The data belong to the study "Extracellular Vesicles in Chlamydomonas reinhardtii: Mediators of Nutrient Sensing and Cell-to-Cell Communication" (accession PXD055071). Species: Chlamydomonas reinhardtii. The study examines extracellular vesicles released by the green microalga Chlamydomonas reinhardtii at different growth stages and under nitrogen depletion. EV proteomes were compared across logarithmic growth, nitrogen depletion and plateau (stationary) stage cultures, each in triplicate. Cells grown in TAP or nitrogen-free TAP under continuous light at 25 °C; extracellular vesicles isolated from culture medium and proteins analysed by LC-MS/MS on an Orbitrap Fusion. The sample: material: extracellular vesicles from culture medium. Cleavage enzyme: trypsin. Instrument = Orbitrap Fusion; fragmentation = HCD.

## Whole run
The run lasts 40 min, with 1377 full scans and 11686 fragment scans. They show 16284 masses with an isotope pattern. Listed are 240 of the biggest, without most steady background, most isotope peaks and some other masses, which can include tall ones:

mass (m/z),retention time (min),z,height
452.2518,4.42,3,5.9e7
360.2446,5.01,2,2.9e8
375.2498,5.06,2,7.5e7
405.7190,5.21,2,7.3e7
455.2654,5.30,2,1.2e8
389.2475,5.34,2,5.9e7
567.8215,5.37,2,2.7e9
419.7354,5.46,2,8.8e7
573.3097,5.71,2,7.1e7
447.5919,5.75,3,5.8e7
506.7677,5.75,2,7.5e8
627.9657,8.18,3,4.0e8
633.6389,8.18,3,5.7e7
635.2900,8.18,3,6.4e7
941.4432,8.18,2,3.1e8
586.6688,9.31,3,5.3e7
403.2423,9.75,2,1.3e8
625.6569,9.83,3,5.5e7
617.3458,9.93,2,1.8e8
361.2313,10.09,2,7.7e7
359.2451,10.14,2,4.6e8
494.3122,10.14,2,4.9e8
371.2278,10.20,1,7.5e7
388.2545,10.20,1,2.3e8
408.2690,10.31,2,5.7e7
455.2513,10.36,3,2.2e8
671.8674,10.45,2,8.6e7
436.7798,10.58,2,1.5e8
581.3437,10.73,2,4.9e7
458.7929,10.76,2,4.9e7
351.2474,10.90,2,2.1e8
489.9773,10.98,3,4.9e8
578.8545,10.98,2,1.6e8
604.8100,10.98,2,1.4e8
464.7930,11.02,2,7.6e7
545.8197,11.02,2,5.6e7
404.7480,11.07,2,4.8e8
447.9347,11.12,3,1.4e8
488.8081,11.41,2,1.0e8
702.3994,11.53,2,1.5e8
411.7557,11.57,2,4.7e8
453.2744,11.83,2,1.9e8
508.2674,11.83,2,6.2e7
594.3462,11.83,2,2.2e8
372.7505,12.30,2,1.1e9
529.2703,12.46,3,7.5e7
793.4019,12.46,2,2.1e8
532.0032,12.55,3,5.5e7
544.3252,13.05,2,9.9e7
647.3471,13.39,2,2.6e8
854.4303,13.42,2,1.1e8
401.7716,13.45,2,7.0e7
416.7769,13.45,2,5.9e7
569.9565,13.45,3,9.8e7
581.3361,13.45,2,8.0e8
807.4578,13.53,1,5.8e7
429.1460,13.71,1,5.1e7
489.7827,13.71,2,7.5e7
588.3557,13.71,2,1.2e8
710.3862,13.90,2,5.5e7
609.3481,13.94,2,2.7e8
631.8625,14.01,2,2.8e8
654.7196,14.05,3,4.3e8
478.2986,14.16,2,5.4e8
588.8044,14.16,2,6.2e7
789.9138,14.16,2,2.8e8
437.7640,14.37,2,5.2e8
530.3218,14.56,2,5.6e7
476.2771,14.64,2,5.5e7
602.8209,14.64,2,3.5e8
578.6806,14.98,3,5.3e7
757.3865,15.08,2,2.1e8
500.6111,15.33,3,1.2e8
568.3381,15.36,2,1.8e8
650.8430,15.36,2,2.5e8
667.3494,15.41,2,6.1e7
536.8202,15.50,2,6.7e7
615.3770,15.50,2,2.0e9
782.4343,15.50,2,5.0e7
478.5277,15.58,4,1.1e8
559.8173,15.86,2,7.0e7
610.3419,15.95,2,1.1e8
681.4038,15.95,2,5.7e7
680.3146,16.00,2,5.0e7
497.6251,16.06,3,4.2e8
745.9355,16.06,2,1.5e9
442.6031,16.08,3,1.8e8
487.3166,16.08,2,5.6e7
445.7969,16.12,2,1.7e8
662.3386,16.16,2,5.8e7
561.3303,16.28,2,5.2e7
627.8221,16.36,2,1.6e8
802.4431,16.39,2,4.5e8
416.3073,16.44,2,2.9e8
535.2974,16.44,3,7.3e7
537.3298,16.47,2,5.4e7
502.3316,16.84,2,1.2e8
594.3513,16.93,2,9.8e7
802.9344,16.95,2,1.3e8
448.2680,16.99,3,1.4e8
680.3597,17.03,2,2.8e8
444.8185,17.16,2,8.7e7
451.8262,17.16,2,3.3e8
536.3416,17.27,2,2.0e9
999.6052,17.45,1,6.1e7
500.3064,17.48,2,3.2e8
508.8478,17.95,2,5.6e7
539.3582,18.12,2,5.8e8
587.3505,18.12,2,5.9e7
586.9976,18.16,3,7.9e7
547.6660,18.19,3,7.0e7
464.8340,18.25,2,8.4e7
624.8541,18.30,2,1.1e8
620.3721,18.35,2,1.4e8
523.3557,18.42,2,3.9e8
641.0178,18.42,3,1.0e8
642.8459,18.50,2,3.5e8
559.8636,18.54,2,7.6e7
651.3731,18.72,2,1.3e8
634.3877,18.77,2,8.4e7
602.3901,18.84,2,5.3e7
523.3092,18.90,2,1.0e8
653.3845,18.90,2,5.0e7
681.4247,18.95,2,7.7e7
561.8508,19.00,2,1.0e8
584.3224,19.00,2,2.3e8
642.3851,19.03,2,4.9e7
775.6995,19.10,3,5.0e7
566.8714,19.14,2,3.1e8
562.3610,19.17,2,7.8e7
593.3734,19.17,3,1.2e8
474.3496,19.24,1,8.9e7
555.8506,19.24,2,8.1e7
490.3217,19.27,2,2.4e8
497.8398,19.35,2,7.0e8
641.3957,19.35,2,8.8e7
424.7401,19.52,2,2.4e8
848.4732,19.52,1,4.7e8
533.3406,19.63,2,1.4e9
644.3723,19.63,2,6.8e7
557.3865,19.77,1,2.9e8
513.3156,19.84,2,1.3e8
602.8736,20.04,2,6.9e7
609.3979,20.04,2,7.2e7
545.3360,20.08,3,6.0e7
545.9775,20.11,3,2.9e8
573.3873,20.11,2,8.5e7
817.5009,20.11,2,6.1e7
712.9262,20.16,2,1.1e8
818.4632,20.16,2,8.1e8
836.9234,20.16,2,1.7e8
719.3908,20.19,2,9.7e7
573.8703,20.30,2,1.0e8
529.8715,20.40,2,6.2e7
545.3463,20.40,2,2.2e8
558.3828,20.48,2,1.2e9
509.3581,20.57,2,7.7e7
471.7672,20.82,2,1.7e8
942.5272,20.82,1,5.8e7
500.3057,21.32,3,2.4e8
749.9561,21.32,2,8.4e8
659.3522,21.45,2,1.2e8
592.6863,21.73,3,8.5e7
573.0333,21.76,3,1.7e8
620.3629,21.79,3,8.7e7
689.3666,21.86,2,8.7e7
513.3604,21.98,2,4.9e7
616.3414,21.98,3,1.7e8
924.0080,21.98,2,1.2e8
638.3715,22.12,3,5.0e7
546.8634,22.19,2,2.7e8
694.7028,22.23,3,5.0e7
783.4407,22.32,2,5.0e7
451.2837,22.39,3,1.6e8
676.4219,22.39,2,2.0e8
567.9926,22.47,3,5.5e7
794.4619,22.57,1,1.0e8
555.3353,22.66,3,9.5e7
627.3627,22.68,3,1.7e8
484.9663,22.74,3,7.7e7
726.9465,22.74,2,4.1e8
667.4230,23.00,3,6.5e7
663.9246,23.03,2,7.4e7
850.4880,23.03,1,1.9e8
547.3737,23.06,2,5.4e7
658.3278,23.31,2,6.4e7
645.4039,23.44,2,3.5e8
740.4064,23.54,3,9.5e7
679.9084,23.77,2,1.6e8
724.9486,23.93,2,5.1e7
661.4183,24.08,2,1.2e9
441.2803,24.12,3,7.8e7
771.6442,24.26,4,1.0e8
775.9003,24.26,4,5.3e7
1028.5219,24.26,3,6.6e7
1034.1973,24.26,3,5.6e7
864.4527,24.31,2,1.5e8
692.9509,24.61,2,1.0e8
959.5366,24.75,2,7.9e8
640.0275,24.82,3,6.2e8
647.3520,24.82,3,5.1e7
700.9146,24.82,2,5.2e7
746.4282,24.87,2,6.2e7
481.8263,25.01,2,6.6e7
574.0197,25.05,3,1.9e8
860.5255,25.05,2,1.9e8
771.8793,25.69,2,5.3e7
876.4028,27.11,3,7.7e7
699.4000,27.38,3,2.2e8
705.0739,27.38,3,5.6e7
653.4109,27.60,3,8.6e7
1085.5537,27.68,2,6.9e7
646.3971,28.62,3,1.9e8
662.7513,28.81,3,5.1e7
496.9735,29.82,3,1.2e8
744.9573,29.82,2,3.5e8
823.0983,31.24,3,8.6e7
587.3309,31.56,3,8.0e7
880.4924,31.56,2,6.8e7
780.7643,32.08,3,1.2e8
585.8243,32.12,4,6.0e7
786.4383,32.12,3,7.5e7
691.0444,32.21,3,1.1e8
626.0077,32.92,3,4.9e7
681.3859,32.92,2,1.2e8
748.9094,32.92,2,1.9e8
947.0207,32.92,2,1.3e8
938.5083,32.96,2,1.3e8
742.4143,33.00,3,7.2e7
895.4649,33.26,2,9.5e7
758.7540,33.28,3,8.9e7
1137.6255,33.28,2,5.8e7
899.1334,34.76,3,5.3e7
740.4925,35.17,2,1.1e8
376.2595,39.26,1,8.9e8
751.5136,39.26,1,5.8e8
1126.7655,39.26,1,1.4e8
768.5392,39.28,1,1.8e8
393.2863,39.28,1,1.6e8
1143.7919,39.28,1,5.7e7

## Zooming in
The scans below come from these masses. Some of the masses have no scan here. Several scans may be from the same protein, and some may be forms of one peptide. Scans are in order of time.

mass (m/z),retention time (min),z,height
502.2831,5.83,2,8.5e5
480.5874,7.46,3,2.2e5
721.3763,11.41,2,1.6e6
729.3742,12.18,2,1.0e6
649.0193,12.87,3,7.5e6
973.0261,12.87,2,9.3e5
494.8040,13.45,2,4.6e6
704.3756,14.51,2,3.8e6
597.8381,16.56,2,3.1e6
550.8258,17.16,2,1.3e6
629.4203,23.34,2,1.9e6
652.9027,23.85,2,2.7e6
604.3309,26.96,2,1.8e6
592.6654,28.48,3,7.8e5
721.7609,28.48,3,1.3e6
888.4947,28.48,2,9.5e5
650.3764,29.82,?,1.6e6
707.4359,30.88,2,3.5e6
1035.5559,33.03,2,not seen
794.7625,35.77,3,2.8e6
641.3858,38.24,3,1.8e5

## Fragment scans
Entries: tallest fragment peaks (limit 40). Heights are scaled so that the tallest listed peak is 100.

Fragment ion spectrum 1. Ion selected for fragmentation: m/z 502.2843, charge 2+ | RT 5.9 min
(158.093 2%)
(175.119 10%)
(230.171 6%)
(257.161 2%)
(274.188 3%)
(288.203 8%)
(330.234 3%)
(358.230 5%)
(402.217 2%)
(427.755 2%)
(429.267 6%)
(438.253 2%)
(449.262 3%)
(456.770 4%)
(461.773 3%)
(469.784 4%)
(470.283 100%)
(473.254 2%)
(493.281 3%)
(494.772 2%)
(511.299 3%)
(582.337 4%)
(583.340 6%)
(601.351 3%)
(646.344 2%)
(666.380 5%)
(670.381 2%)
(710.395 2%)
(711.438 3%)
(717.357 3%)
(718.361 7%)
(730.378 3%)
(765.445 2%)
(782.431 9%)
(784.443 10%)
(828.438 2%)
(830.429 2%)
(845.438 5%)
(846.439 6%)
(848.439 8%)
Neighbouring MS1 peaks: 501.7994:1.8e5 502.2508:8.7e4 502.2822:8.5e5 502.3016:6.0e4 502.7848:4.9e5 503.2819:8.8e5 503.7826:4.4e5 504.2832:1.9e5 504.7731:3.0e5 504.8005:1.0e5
Fragment assignments:
  175.12 y(1)+
  274.19 y(2)+
  358.23 b(1)+
  429.27 b(2)+
  583.34 b(4)+
  730.38 b(5)+
  158.09 y(1)-NH3+
  257.16 y(2)-NH3+
  511.30 y(5)-CH4SO+
  582.34 y(6)-CH4SO+
  666.38 b(5)-CH4SO+
  765.45 b(6)-CH4SO+
  330.23 a(1)+
  470.28 p-CH4SO++
  493.28 p-H2O++
  230.17 cleaved tag
Peptide: (+229.16)-QAPGM(+15.99)VR (prob. 0.80)

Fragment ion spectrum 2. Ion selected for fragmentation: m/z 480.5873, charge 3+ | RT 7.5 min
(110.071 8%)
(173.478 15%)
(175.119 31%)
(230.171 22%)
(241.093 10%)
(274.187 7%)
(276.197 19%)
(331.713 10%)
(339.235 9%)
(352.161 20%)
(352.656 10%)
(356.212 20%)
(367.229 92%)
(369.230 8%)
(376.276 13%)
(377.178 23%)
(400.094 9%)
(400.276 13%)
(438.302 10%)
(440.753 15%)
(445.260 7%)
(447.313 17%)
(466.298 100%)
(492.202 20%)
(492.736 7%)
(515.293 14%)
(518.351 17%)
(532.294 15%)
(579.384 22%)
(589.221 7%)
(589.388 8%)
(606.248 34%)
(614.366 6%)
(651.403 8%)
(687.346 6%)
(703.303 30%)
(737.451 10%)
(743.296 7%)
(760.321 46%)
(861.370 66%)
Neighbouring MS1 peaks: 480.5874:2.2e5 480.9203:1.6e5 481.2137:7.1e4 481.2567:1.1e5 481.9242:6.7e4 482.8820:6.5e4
Fragment assignments:
  175.12 y(1)+
  377.18 y(3)+
  492.20 y(4)+
  606.25 y(5)+
  703.30 y(6)+
  760.32 y(7)+
  861.37 y(8)+
  367.23 b(1)+
  466.30 b(2)+
  579.38 b(3)+
  737.45 b(5)+
  369.23 b(5)++
  532.29 b(8)++
  589.22 y(5)-NH3+
  743.30 y(7)-NH3+
  331.71 b(4)-H2O++
  339.24 a(1)+
  438.30 a(2)+
  110.07 immonium H
  230.17 cleaved tag
Peptide: (+229.16)-HVITGPNDSDR (prob. 0.99)

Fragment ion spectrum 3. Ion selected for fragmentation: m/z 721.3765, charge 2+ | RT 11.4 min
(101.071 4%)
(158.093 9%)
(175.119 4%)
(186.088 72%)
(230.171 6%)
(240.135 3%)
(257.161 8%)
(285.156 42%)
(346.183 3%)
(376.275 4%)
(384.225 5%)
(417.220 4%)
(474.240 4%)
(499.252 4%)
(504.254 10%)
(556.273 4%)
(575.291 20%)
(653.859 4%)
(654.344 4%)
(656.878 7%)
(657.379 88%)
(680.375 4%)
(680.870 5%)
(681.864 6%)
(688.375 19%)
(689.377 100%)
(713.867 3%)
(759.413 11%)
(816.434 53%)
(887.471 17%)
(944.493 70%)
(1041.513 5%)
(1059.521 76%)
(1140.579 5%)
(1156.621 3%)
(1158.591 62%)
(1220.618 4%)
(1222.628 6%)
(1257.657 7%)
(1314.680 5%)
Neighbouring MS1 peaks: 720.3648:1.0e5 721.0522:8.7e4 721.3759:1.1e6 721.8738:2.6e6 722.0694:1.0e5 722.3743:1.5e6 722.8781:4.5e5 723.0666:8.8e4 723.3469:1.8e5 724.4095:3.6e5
Fragment assignments: -
Peptide: no peptide assigned

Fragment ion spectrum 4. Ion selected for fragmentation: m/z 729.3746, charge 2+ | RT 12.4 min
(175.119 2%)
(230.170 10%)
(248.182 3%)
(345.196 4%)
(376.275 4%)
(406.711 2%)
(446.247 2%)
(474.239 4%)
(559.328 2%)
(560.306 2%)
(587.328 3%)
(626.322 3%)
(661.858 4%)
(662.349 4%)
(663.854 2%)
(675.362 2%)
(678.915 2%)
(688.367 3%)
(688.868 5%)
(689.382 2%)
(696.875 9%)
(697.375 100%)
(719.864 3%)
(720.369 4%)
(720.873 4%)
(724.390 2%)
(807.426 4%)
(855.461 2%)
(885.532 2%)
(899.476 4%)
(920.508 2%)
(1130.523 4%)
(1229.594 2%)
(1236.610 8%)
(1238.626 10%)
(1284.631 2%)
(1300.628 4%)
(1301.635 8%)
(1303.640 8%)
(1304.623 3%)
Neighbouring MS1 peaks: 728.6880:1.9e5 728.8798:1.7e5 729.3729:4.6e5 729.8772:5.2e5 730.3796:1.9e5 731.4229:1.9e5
Fragment assignments:
  376.28 y(1)+
  724.39 y(4)+
  345.20 b(1)+
  474.24 b(2)+
  587.33 b(3)+
  807.43 y(5)-CH4SO+
  920.51 y(6)-CH4SO+
  446.25 a(2)+
  559.33 a(3)+
  697.38 p-CH4SO++
  720.37 p-H2O++
  230.17 cleaved tag
  720.87 p-H2O++ iso1
Peptide: (+229.16)-DELM(+15.99)NAM(+31.99)K(+229.16) (prob. 0.40)

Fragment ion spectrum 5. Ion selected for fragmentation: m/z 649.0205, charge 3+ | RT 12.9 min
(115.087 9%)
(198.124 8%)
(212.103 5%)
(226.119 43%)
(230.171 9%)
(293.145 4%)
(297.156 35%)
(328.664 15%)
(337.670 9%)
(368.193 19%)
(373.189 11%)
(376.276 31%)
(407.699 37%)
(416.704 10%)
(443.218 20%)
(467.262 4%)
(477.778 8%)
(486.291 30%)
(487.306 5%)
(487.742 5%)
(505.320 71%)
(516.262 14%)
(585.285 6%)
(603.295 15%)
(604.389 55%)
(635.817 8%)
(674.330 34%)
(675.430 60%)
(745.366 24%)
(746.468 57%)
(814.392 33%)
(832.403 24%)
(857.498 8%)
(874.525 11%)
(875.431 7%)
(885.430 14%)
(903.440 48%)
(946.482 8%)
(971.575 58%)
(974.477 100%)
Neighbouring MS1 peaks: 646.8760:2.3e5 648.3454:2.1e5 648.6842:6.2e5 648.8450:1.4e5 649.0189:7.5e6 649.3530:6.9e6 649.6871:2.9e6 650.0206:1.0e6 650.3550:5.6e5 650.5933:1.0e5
Fragment assignments:
  376.28 y(1)+
  505.32 y(2)+
  604.39 y(3)+
  675.43 y(4)+
  746.47 y(5)+
  874.53 y(6)+
  971.58 y(7)+
  486.29 y(7)++
  516.26 b(3)+
  603.30 b(4)+
  674.33 b(5)+
  745.37 b(6)+
  832.40 b(7)+
  903.44 b(8)+
  974.48 b(9)+
  487.31 y(2)-H2O+
  857.50 y(6)-NH3+
  477.78 y(7)-NH3++
  585.29 b(4)-H2O+
  814.39 b(7)-H2O+
  885.43 b(8)-H2O+
  946.48 a(9)+
  198.12 int PQ-CO
  226.12 int PQ
  297.16 int APQ
  368.19 int AAPQ
  467.26 int PQAAV
  230.17 cleaved tag
Peptide: (+229.16)-GNDSAASAAPQAAVEK(+229.16) (prob. 0.99)

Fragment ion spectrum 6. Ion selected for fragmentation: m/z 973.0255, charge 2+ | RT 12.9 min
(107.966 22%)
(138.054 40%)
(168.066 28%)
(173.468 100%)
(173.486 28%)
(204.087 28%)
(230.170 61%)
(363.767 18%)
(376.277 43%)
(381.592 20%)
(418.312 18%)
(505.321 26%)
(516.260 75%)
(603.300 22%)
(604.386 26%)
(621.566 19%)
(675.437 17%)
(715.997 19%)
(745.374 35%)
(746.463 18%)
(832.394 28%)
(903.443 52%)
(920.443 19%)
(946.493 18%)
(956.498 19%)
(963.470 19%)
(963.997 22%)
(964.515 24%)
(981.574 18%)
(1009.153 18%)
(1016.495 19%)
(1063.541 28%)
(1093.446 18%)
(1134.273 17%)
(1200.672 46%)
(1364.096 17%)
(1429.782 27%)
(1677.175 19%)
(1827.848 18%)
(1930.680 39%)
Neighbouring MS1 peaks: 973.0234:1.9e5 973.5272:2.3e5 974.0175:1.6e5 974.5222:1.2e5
The same neutral mass as scan 5, in a different charge state and at about the same time. Recurring here: that scan's b(6)+, b(7)+, b(8)+, y(1)+, y(2)+, y(3)+, y(4)+ and y(5)+.
Fragment assignments:
  376.28 y(1)+
  505.32 y(2)+
  604.39 y(3)+
  675.44 y(4)+
  746.46 y(5)+
  1200.67 y(10)+
  1429.78 y(13)+
  516.26 b(3)+
  603.30 b(4)+
  745.37 b(6)+
  832.39 b(7)+
  903.44 b(8)+
  964.52 p-NH3++
  230.17 cleaved tag
Peptide: (+229.16)-GNDSAASAAPQAAVEK(+229.16) (prob. 0.99)

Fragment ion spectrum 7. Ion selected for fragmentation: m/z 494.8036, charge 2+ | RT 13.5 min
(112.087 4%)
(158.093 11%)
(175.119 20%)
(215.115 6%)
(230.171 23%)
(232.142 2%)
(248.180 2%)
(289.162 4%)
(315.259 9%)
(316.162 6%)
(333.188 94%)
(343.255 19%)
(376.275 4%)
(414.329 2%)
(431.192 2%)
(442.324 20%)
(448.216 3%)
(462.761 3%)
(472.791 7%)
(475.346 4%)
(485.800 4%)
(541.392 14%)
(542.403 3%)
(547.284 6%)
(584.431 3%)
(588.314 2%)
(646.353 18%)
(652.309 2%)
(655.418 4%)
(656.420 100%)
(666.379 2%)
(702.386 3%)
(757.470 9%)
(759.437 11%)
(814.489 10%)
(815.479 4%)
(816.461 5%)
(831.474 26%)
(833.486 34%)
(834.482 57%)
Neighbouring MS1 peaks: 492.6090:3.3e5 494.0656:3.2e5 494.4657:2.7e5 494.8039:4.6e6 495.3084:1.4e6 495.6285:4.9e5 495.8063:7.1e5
Fragment assignments:
  175.12 y(1)+
  232.14 y(2)+
  333.19 y(3)+
  448.22 y(4)+
  547.28 y(5)+
  646.35 y(6)+
  343.26 b(1)+
  442.32 b(2)+
  541.39 b(3)+
  656.42 b(4)+
  757.47 b(5)+
  814.49 b(6)+
  158.09 y(1)-NH3+
  215.12 y(2)-NH3+
  316.16 y(3)-NH3+
  431.19 y(4)-NH3+
  315.26 a(1)+
  414.33 a(2)+
  485.80 p-H2O++
  112.09 immonium R-NH3
  230.17 cleaved tag
Peptide: (+229.16)-LVVDTGR (prob. 0.99)

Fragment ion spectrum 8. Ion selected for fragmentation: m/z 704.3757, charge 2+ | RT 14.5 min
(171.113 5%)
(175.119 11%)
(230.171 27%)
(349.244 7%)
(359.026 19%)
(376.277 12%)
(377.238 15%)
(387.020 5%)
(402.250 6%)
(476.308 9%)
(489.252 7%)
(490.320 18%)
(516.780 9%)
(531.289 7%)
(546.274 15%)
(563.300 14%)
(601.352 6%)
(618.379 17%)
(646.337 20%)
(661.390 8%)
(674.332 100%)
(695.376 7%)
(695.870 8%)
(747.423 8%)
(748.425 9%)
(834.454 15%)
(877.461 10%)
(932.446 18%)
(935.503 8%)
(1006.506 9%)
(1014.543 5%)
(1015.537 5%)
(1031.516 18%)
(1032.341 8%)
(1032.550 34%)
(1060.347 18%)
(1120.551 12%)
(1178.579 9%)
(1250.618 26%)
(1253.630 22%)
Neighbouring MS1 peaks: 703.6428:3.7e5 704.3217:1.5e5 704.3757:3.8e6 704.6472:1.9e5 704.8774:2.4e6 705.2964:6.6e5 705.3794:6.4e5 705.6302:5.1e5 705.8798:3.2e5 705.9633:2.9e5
Fragment assignments:
  175.12 y(1)+
  402.25 y(3)+
  531.29 y(4)+
  932.45 y(8)+
  1031.52 y(9)+
  377.24 b(1)+
  476.31 b(2)+
  661.39 b(4)+
  748.43 b(5)+
  877.46 b(6)+
  1006.51 b(7)+
  1120.55 b(8)+
  349.24 a(1)+
  695.38 p-H2O++
  695.87 p-NH3++
  230.17 cleaved tag
Peptide: (+229.16)-FVGQSEENIR (prob. 0.99)

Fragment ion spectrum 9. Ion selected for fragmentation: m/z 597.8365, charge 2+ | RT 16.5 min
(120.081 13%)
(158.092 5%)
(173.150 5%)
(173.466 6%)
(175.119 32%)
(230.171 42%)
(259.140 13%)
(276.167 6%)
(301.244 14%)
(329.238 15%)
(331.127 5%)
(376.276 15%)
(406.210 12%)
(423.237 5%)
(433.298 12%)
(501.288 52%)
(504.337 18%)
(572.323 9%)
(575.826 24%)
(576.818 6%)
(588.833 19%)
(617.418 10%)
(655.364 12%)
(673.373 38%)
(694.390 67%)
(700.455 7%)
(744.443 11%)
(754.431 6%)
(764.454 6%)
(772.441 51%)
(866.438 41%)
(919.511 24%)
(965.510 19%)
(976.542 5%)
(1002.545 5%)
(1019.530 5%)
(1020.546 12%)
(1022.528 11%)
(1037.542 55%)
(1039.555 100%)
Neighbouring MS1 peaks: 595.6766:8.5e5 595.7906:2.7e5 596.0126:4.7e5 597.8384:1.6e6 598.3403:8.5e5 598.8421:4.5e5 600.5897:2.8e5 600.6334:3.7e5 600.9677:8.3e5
Fragment assignments:
  175.12 y(1)+
  276.17 y(2)+
  423.24 y(3)+
  694.39 y(6)+
  866.44 y(8)+
  329.24 b(1)+
  501.29 b(3)+
  572.32 b(4)+
  673.37 b(5)+
  772.44 b(6)+
  919.51 b(7)+
  158.09 y(1)-NH3+
  259.14 y(2)-NH3+
  406.21 y(3)-NH3+
  655.36 b(5)-H2O+
  754.43 b(6)-H2O+
  1002.55 b(8)-H2O+
  301.24 a(1)+
  744.44 a(6)+
  588.83 p-H2O++
  120.08 immonium F
  230.17 cleaved tag
Peptide: (+229.16)-VGDATVFTR (prob. 0.99)

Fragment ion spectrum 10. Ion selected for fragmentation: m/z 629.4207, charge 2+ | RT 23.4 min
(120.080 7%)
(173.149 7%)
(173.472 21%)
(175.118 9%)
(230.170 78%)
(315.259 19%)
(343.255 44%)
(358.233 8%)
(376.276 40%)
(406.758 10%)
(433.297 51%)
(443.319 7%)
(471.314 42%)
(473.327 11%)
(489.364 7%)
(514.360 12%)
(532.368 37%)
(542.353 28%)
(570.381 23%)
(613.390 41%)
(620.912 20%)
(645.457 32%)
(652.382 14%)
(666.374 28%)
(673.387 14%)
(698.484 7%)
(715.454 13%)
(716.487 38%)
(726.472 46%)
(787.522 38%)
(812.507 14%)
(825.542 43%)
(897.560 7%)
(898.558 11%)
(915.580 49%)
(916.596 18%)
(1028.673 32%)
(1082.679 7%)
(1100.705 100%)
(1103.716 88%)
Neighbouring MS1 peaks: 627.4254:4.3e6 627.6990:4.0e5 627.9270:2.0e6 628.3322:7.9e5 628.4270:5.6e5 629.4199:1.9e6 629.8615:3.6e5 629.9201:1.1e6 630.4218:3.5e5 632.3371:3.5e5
Fragment assignments:
  376.28 y(1)+
  433.30 y(2)+
  532.37 y(3)+
  645.46 y(4)+
  716.49 y(5)+
  787.52 y(6)+
  915.58 y(7)+
  343.26 b(1)+
  471.31 b(2)+
  542.35 b(3)+
  613.39 b(4)+
  726.47 b(5)+
  825.54 b(6)+
  898.56 y(7)-NH3+
  315.26 a(1)+
  443.32 a(2)+
  514.36 a(3)+
  620.91 p-NH3++
  230.17 cleaved tag
Peptide: (+229.16)-LQAALVGK(+229.16) (prob. 0.99)

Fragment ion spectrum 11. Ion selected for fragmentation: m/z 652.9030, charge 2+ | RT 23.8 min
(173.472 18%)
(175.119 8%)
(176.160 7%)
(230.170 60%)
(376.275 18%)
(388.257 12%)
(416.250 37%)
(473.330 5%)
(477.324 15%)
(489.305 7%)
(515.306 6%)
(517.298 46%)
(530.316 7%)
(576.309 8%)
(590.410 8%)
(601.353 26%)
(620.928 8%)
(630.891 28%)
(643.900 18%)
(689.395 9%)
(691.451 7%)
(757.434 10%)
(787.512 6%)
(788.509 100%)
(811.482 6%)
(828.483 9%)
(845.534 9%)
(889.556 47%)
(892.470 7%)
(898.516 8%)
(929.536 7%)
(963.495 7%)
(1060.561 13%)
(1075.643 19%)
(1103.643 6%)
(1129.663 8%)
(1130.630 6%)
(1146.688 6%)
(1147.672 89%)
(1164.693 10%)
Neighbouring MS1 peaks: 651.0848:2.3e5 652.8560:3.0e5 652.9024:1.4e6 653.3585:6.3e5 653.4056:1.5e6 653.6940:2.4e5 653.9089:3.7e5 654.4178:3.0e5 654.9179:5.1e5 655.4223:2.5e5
Fragment assignments:
  376.28 y(1)+
  477.32 y(2)+
  590.41 y(3)+
  691.45 y(4)+
  788.51 y(5)+
  889.56 y(6)+
  416.25 b(1)+
  517.30 b(2)+
  828.48 b(5)+
  929.54 b(6)+
  388.26 a(1)+
  489.31 a(2)+
  643.90 p-H2O++
  230.17 cleaved tag
Peptide: (+229.16)-WTPTLTK(+229.16) (prob. 0.99)

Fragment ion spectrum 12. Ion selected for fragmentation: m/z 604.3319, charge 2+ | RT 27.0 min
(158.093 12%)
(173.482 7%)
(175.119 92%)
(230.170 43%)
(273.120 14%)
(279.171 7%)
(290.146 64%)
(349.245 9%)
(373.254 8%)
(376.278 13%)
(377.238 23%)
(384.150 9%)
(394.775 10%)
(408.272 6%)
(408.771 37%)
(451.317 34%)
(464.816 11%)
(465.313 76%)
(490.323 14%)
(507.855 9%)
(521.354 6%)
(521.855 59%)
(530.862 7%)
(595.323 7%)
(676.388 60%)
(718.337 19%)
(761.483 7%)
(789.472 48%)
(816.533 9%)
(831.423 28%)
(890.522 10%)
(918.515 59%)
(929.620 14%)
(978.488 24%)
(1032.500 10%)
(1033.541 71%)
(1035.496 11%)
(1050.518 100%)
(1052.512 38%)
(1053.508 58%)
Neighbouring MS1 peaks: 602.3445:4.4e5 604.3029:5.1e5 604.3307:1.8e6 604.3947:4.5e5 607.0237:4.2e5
Fragment assignments:
  175.12 y(1)+
  290.15 y(2)+
  718.34 y(6)+
  831.42 y(7)+
  377.24 b(1)+
  490.32 b(2)+
  676.39 b(4)+
  789.47 b(5)+
  918.52 b(6)+
  1033.54 b(7)+
  158.09 y(1)-NH3+
  273.12 y(2)-NH3+
  349.25 a(1)+
  890.52 a(6)+
  595.32 p-H2O++
  230.17 cleaved tag
Peptide: (+229.16)-FLDALEDR (prob. 0.99)

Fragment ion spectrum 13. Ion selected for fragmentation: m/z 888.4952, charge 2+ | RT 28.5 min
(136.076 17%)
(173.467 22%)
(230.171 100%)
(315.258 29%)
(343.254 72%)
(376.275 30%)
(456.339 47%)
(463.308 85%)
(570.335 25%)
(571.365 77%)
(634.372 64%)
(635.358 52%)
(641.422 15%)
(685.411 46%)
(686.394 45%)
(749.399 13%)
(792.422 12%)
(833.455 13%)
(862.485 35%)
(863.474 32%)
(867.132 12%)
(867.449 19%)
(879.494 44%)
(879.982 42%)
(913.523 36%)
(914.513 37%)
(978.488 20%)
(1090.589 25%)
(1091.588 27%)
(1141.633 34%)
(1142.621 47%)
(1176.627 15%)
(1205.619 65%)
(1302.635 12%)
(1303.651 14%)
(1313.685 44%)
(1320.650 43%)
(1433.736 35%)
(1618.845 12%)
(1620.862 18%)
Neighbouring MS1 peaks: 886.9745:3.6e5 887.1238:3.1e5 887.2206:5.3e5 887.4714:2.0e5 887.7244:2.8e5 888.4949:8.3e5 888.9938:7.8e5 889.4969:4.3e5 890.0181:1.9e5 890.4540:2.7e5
Fragment assignments:
  376.28 y(1)+
  463.31 y(2)+
  634.37 y(4)+
  749.40 y(5)+
  862.49 y(6)+
  1090.59 y(8)+
  1205.62 y(9)+
  1320.65 y(10)+
  1433.74 y(11)+
  343.25 b(1)+
  456.34 b(2)+
  571.37 b(3)+
  686.39 b(4)+
  914.51 b(6)+
  1142.62 b(8)+
  1313.69 b(10)+
  1302.64 y(10)-H2O+
  315.26 a(1)+
  879.49 p-H2O++
  879.98 p-NH3++
  230.17 cleaved tag
  1091.59 y(8)+ iso1
Peptide: (+229.16)-ILN(+0.98)DIDLDGNSK(+229.16) (prob. 0.99)

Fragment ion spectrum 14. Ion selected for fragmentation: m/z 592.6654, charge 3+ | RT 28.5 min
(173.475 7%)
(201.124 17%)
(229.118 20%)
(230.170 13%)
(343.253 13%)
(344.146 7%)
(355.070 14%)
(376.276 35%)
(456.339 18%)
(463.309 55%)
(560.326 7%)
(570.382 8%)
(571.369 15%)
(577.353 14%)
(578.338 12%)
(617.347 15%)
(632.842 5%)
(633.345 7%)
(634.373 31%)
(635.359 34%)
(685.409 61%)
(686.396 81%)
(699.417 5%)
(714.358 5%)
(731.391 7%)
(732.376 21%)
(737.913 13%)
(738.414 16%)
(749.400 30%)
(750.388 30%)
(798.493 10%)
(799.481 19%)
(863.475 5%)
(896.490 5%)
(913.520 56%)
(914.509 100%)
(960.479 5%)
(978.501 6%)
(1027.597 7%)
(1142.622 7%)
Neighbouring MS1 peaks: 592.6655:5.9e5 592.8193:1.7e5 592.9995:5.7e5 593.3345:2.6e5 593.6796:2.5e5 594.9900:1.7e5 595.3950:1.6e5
Fragment assignments:
  376.28 y(1)+
  463.31 y(2)+
  577.35 y(3)+
  634.37 y(4)+
  749.40 y(5)+
  343.25 b(1)+
  456.34 b(2)+
  571.37 b(3)+
  686.40 b(4)+
  799.48 b(5)+
  914.51 b(6)+
  1027.60 b(7)+
  1142.62 b(8)+
  560.33 y(3)-NH3+
  617.35 y(4)-NH3+
  731.39 y(5)-H2O+
  732.38 y(5)-NH3+
  960.48 y(7)-NH3+
  896.49 b(6)-H2O+
  201.12 int LN(+0.98)-CO
  229.12 int LN(+0.98)
  344.15 int LN(+0.98)D
  230.17 cleaved tag
Peptide: (+229.16)-ILN(+0.98)DIDLDGNSK(+229.16) (prob. 0.35)

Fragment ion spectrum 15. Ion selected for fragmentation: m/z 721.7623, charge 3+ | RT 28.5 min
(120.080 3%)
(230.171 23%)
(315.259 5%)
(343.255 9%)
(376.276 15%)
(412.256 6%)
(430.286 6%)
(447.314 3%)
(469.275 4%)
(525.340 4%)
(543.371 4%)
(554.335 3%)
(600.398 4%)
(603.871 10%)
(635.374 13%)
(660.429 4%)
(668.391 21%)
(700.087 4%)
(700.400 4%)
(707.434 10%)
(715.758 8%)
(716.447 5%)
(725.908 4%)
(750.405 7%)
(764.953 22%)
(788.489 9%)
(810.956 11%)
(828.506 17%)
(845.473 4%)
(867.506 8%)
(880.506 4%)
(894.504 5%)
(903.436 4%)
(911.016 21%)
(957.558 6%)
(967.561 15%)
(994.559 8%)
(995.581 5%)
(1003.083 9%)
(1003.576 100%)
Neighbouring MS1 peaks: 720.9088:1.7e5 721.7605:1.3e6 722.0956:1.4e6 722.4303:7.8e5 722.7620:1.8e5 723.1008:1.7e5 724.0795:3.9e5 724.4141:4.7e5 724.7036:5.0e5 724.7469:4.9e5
Fragment assignments:
  376.28 y(1)+
  635.37 y(3)+
  750.41 y(4)+
  554.34 y(5)++
  603.87 y(6)++
  668.39 y(7)++
  725.91 y(8)++
  810.96 y(10)++
  867.51 y(11)++
  911.02 y(12)++
  343.26 b(1)+
  430.29 b(2)+
  543.37 b(3)+
  600.40 b(4)+
  828.51 b(6)+
  957.56 b(7)+
  707.43 b(9)++
  764.95 b(10)++
  894.50 b(12)++
  315.26 a(1)+
  715.76 p-H2O+++
  230.17 cleaved tag
Peptide: (+229.16)-LSLGIDEVK(+229.16)DC(+57.02)VK(+229.16) (prob. 0.99)

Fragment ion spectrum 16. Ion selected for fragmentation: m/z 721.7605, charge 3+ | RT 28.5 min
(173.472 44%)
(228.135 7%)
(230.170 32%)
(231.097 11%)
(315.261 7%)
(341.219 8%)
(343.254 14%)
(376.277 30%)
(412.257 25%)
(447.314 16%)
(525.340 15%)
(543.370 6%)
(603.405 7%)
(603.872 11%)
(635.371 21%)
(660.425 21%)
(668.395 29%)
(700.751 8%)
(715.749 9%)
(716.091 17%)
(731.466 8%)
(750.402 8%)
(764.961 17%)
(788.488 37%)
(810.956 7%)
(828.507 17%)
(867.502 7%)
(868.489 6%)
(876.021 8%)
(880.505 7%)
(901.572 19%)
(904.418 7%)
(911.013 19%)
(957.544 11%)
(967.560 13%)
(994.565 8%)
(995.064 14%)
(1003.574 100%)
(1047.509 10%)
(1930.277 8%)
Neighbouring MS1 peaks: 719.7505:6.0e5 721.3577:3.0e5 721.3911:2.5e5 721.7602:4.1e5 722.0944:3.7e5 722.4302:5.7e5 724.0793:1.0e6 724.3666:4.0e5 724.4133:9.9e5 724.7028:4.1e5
Same precursor as scan 15 and at about the same time. Recurring here: scan 15's y(1)+, y(3)+, y(4)+, y(6)++, y(7)++, y(10)++, y(11)++ and y(12)++.
Fragment assignments:
  376.28 y(1)+
  635.37 y(3)+
  750.40 y(4)+
  603.87 y(6)++
  668.40 y(7)++
  810.96 y(10)++
  867.50 y(11)++
  911.01 y(12)++
  343.25 b(1)+
  543.37 b(3)+
  828.51 b(6)+
  957.54 b(7)+
  764.96 b(10)++
  315.26 a(1)+
  715.75 p-H2O+++
  716.09 p-NH3+++
  230.17 cleaved tag
Peptide: (+229.16)-LSLGIDEVK(+229.16)DC(+57.02)VK(+229.16) (prob. 0.99)

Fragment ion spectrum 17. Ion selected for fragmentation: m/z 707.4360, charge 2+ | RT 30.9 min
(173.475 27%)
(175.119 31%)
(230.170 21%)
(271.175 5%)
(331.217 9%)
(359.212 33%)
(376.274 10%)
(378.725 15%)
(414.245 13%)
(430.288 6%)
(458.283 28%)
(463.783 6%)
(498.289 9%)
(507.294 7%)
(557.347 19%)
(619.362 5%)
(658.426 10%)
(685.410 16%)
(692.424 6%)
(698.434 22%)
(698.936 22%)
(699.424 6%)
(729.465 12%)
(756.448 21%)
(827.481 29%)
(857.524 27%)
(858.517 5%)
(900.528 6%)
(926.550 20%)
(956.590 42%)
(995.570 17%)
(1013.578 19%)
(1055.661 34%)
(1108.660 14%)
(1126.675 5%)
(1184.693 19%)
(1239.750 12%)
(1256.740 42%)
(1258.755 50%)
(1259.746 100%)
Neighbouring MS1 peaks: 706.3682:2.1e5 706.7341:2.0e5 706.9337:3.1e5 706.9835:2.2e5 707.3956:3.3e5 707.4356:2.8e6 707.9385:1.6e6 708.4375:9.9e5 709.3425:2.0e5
Fragment assignments:
  175.12 y(1)+
  658.43 y(6)+
  729.47 y(7)+
  857.52 y(8)+
  956.59 y(9)+
  1055.66 y(10)+
  359.21 b(1)+
  458.28 b(2)+
  557.35 b(3)+
  685.41 b(4)+
  756.45 b(5)+
  827.48 b(6)+
  926.55 b(7)+
  1013.58 b(8)+
  1126.68 b(9)+
  1239.75 b(10)+
  271.18 y(2)-NH3+
  995.57 b(8)-H2O+
  1108.66 b(9)-H2O+
  331.22 a(1)+
  430.29 a(2)+
  698.43 p-H2O++
  230.17 cleaved tag
  698.94 p-H2O++ iso1
Peptide: (+229.16)-EVVQAAVSLIR (prob. 0.99)

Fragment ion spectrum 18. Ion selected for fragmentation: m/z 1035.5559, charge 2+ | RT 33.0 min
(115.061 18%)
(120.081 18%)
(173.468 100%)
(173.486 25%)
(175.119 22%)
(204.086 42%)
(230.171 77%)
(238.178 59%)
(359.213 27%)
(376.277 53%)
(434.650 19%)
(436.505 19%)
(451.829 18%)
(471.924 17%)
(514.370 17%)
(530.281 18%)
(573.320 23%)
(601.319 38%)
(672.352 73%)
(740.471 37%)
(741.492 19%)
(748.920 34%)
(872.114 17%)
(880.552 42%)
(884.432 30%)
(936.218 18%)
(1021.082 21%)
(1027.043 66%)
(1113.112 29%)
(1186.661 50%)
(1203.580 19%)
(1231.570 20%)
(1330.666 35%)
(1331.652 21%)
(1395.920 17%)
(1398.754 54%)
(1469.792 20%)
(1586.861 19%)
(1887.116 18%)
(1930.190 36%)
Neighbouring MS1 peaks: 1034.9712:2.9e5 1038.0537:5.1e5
Fragment assignments:
  175.12 y(1)+
  514.37 y(4)+
  740.47 y(6)+
  1186.66 y(10)+
  1398.75 y(12)+
  1469.79 y(13)+
  359.21 b(1)+
  530.28 b(3)+
  601.32 b(4)+
  672.35 b(5)+
  884.43 b(7)+
  1231.57 b(10)+
  1330.67 b(11)+
  573.32 a(4)+
  1203.58 a(10)+
  1027.04 p-NH3++
  120.08 immonium F
  230.17 cleaved tag
Peptide: (+229.16)-ENGAAPDEAFVPEILIR (prob. 0.99)

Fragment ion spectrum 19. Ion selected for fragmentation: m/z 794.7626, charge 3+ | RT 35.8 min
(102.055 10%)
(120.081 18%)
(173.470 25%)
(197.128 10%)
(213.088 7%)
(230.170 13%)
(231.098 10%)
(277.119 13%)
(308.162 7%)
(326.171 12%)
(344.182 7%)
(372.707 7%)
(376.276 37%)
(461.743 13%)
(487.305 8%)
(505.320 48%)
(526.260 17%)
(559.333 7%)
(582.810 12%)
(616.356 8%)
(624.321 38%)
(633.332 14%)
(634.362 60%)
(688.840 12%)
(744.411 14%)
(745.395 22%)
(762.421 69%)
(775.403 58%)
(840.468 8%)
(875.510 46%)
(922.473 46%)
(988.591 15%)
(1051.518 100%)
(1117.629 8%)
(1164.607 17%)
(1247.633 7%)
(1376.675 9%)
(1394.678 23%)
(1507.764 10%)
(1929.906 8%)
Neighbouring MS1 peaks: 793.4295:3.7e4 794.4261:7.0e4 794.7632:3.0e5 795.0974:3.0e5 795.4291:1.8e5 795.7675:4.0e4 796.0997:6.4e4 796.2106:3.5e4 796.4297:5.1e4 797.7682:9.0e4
Fragment assignments:
  376.28 y(1)+
  505.32 y(2)+
  634.36 y(3)+
  762.42 y(4)+
  875.51 y(5)+
  988.59 y(6)+
  1117.63 y(7)+
  559.33 b(3)+
  775.40 b(5)+
  922.47 b(6)+
  1051.52 b(7)+
  1164.61 b(8)+
  1394.68 b(10)+
  1507.76 b(11)+
  487.31 y(2)-H2O+
  616.36 y(3)-H2O+
  744.41 y(4)-H2O+
  745.40 y(4)-NH3+
  372.71 y(4)-H2O++
  1247.63 b(9)-H2O+
  1376.68 b(10)-H2O+
  213.09 int TE-H2O
  231.10 int TE
  277.12 int EF
  326.17 int ELT-H2O
  344.18 int ELT
  102.06 immonium E
  120.08 immonium F
  230.17 cleaved tag
Peptide: (+229.16)-LSESEFELTELLQEEK(+229.16) (prob. 0.99)

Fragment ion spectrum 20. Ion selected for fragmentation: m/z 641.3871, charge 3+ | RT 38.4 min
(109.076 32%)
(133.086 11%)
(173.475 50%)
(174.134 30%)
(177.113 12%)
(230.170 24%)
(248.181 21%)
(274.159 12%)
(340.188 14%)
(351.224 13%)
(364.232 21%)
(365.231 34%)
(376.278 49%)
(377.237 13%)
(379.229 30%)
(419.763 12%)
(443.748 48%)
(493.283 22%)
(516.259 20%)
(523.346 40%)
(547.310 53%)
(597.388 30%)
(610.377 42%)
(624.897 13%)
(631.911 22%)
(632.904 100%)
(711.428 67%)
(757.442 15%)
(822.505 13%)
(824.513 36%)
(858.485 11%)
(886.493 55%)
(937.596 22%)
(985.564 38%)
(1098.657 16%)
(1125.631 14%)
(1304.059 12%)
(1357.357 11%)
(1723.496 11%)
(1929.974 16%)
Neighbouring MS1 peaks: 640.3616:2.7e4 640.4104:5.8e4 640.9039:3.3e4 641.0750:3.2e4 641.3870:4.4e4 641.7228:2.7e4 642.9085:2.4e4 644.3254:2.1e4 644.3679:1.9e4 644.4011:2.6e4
Fragment assignments:
  376.28 y(1)+
  523.35 y(2)+
  610.38 y(3)+
  711.43 y(4)+
  824.51 y(5)+
  937.60 y(6)+
  547.31 b(3)+
  757.44 b(5)+
  886.49 b(6)+
  985.56 b(7)+
  1098.66 b(8)+
  340.19 int PLE
  230.17 cleaved tag
Peptide: (+229.16)-AVM(+15.99)PLEVLLTSFK(+229.16) (prob. 0.99)

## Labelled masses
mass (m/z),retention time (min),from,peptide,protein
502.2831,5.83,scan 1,(+229.16)-QAPGM(+15.99)VR (uncertain),"MIR domain-containing protein (A0A2K3CTW4), if the peptide is right"
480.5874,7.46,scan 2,(+229.16)-HVITGPNDSDR,MIR domain-containing protein (A0A2K3CTW4)
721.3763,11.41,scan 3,no label,-
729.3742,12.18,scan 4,(+229.16)-DELM(+15.99)NAM(+31.99)K(+229.16) (only a guess),"Calcium-dependent protein kinase (A0A2K3CND8), if the peptide is right"
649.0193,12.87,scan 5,(+229.16)-GNDSAASAAPQAAVEK(+229.16),MIR domain-containing protein (A0A2K3CTW4)
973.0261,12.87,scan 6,(+229.16)-GNDSAASAAPQAAVEK(+229.16),MIR domain-containing protein (A0A2K3CTW4)
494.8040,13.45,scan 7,(+229.16)-LVVDTGR,MIR domain-containing protein (A0A2K3CTW4)
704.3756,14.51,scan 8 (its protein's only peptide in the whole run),(+229.16)-FVGQSEENIR,Vesicle-fusing ATPase (A8I175) (rests on one peptide)
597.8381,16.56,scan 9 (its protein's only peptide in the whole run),(+229.16)-VGDATVFTR,Uncharacterized protein (A0A2K3D9P4) (rests on one peptide)
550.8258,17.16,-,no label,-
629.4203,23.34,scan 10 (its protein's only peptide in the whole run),(+229.16)-LQAALVGK(+229.16),FAS1 domain-containing protein (A0A2K3CW59) (rests on one peptide)
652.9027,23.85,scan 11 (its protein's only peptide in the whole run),(+229.16)-WTPTLTK(+229.16),Transmembrane 9 superfamily member (A8HQ21) (rests on one peptide)
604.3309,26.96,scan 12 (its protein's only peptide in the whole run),(+229.16)-FLDALEDR,Chalcone-flavonone isomerase family protein (A0A2K3E5A4) (rests on one peptide)
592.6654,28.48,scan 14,(+229.16)-ILN(+0.98)DIDLDGNSK(+229.16) (only a guess),"Calcium-dependent protein kinase (A0A2K3CND8), if the peptide is right"
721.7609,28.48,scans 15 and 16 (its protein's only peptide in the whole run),(+229.16)-LSLGIDEVK(+229.16)DC(+57.02)VK(+229.16),SGT1 (rests on one peptide)
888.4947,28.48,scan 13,(+229.16)-ILN(+0.98)DIDLDGNSK(+229.16),Calcium-dependent protein kinase (A0A2K3CND8)
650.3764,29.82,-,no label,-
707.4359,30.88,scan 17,(+229.16)-EVVQAAVSLIR,MIR domain-containing protein (A0A2K3CTW4)
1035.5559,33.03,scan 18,(+229.16)-ENGAAPDEAFVPEILIR,Calcium-dependent protein kinase (A0A2K3CND8)
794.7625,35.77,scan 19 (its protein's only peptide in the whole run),(+229.16)-LSESEFELTELLQEEK(+229.16),ARL3 (rests on one peptide)
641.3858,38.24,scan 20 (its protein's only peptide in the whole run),(+229.16)-AVM(+15.99)PLEVLLTSFK(+229.16),Uncharacterized protein (A0A2K3DX78) (rests on one peptide)

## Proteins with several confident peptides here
- Scans 2, 5, 6, 7 and 17: 4 peptides of MIR domain-containing protein (CHLRE_16g665450v5, A0A2K3CTW4). These scans cover residues 702-708, 766-776, 1395-1405 and 2881-2896 of its 3210 residues. Scan 1 may belong here too.
- Scans 13 and 18: 2 peptides of Calcium-dependent protein kinase (CHLRE_19g750597v5, A0A2K3CND8). These scans cover residues 294-310 and 379-390 of its 541 residues. Scans 4 and 14 may belong here too.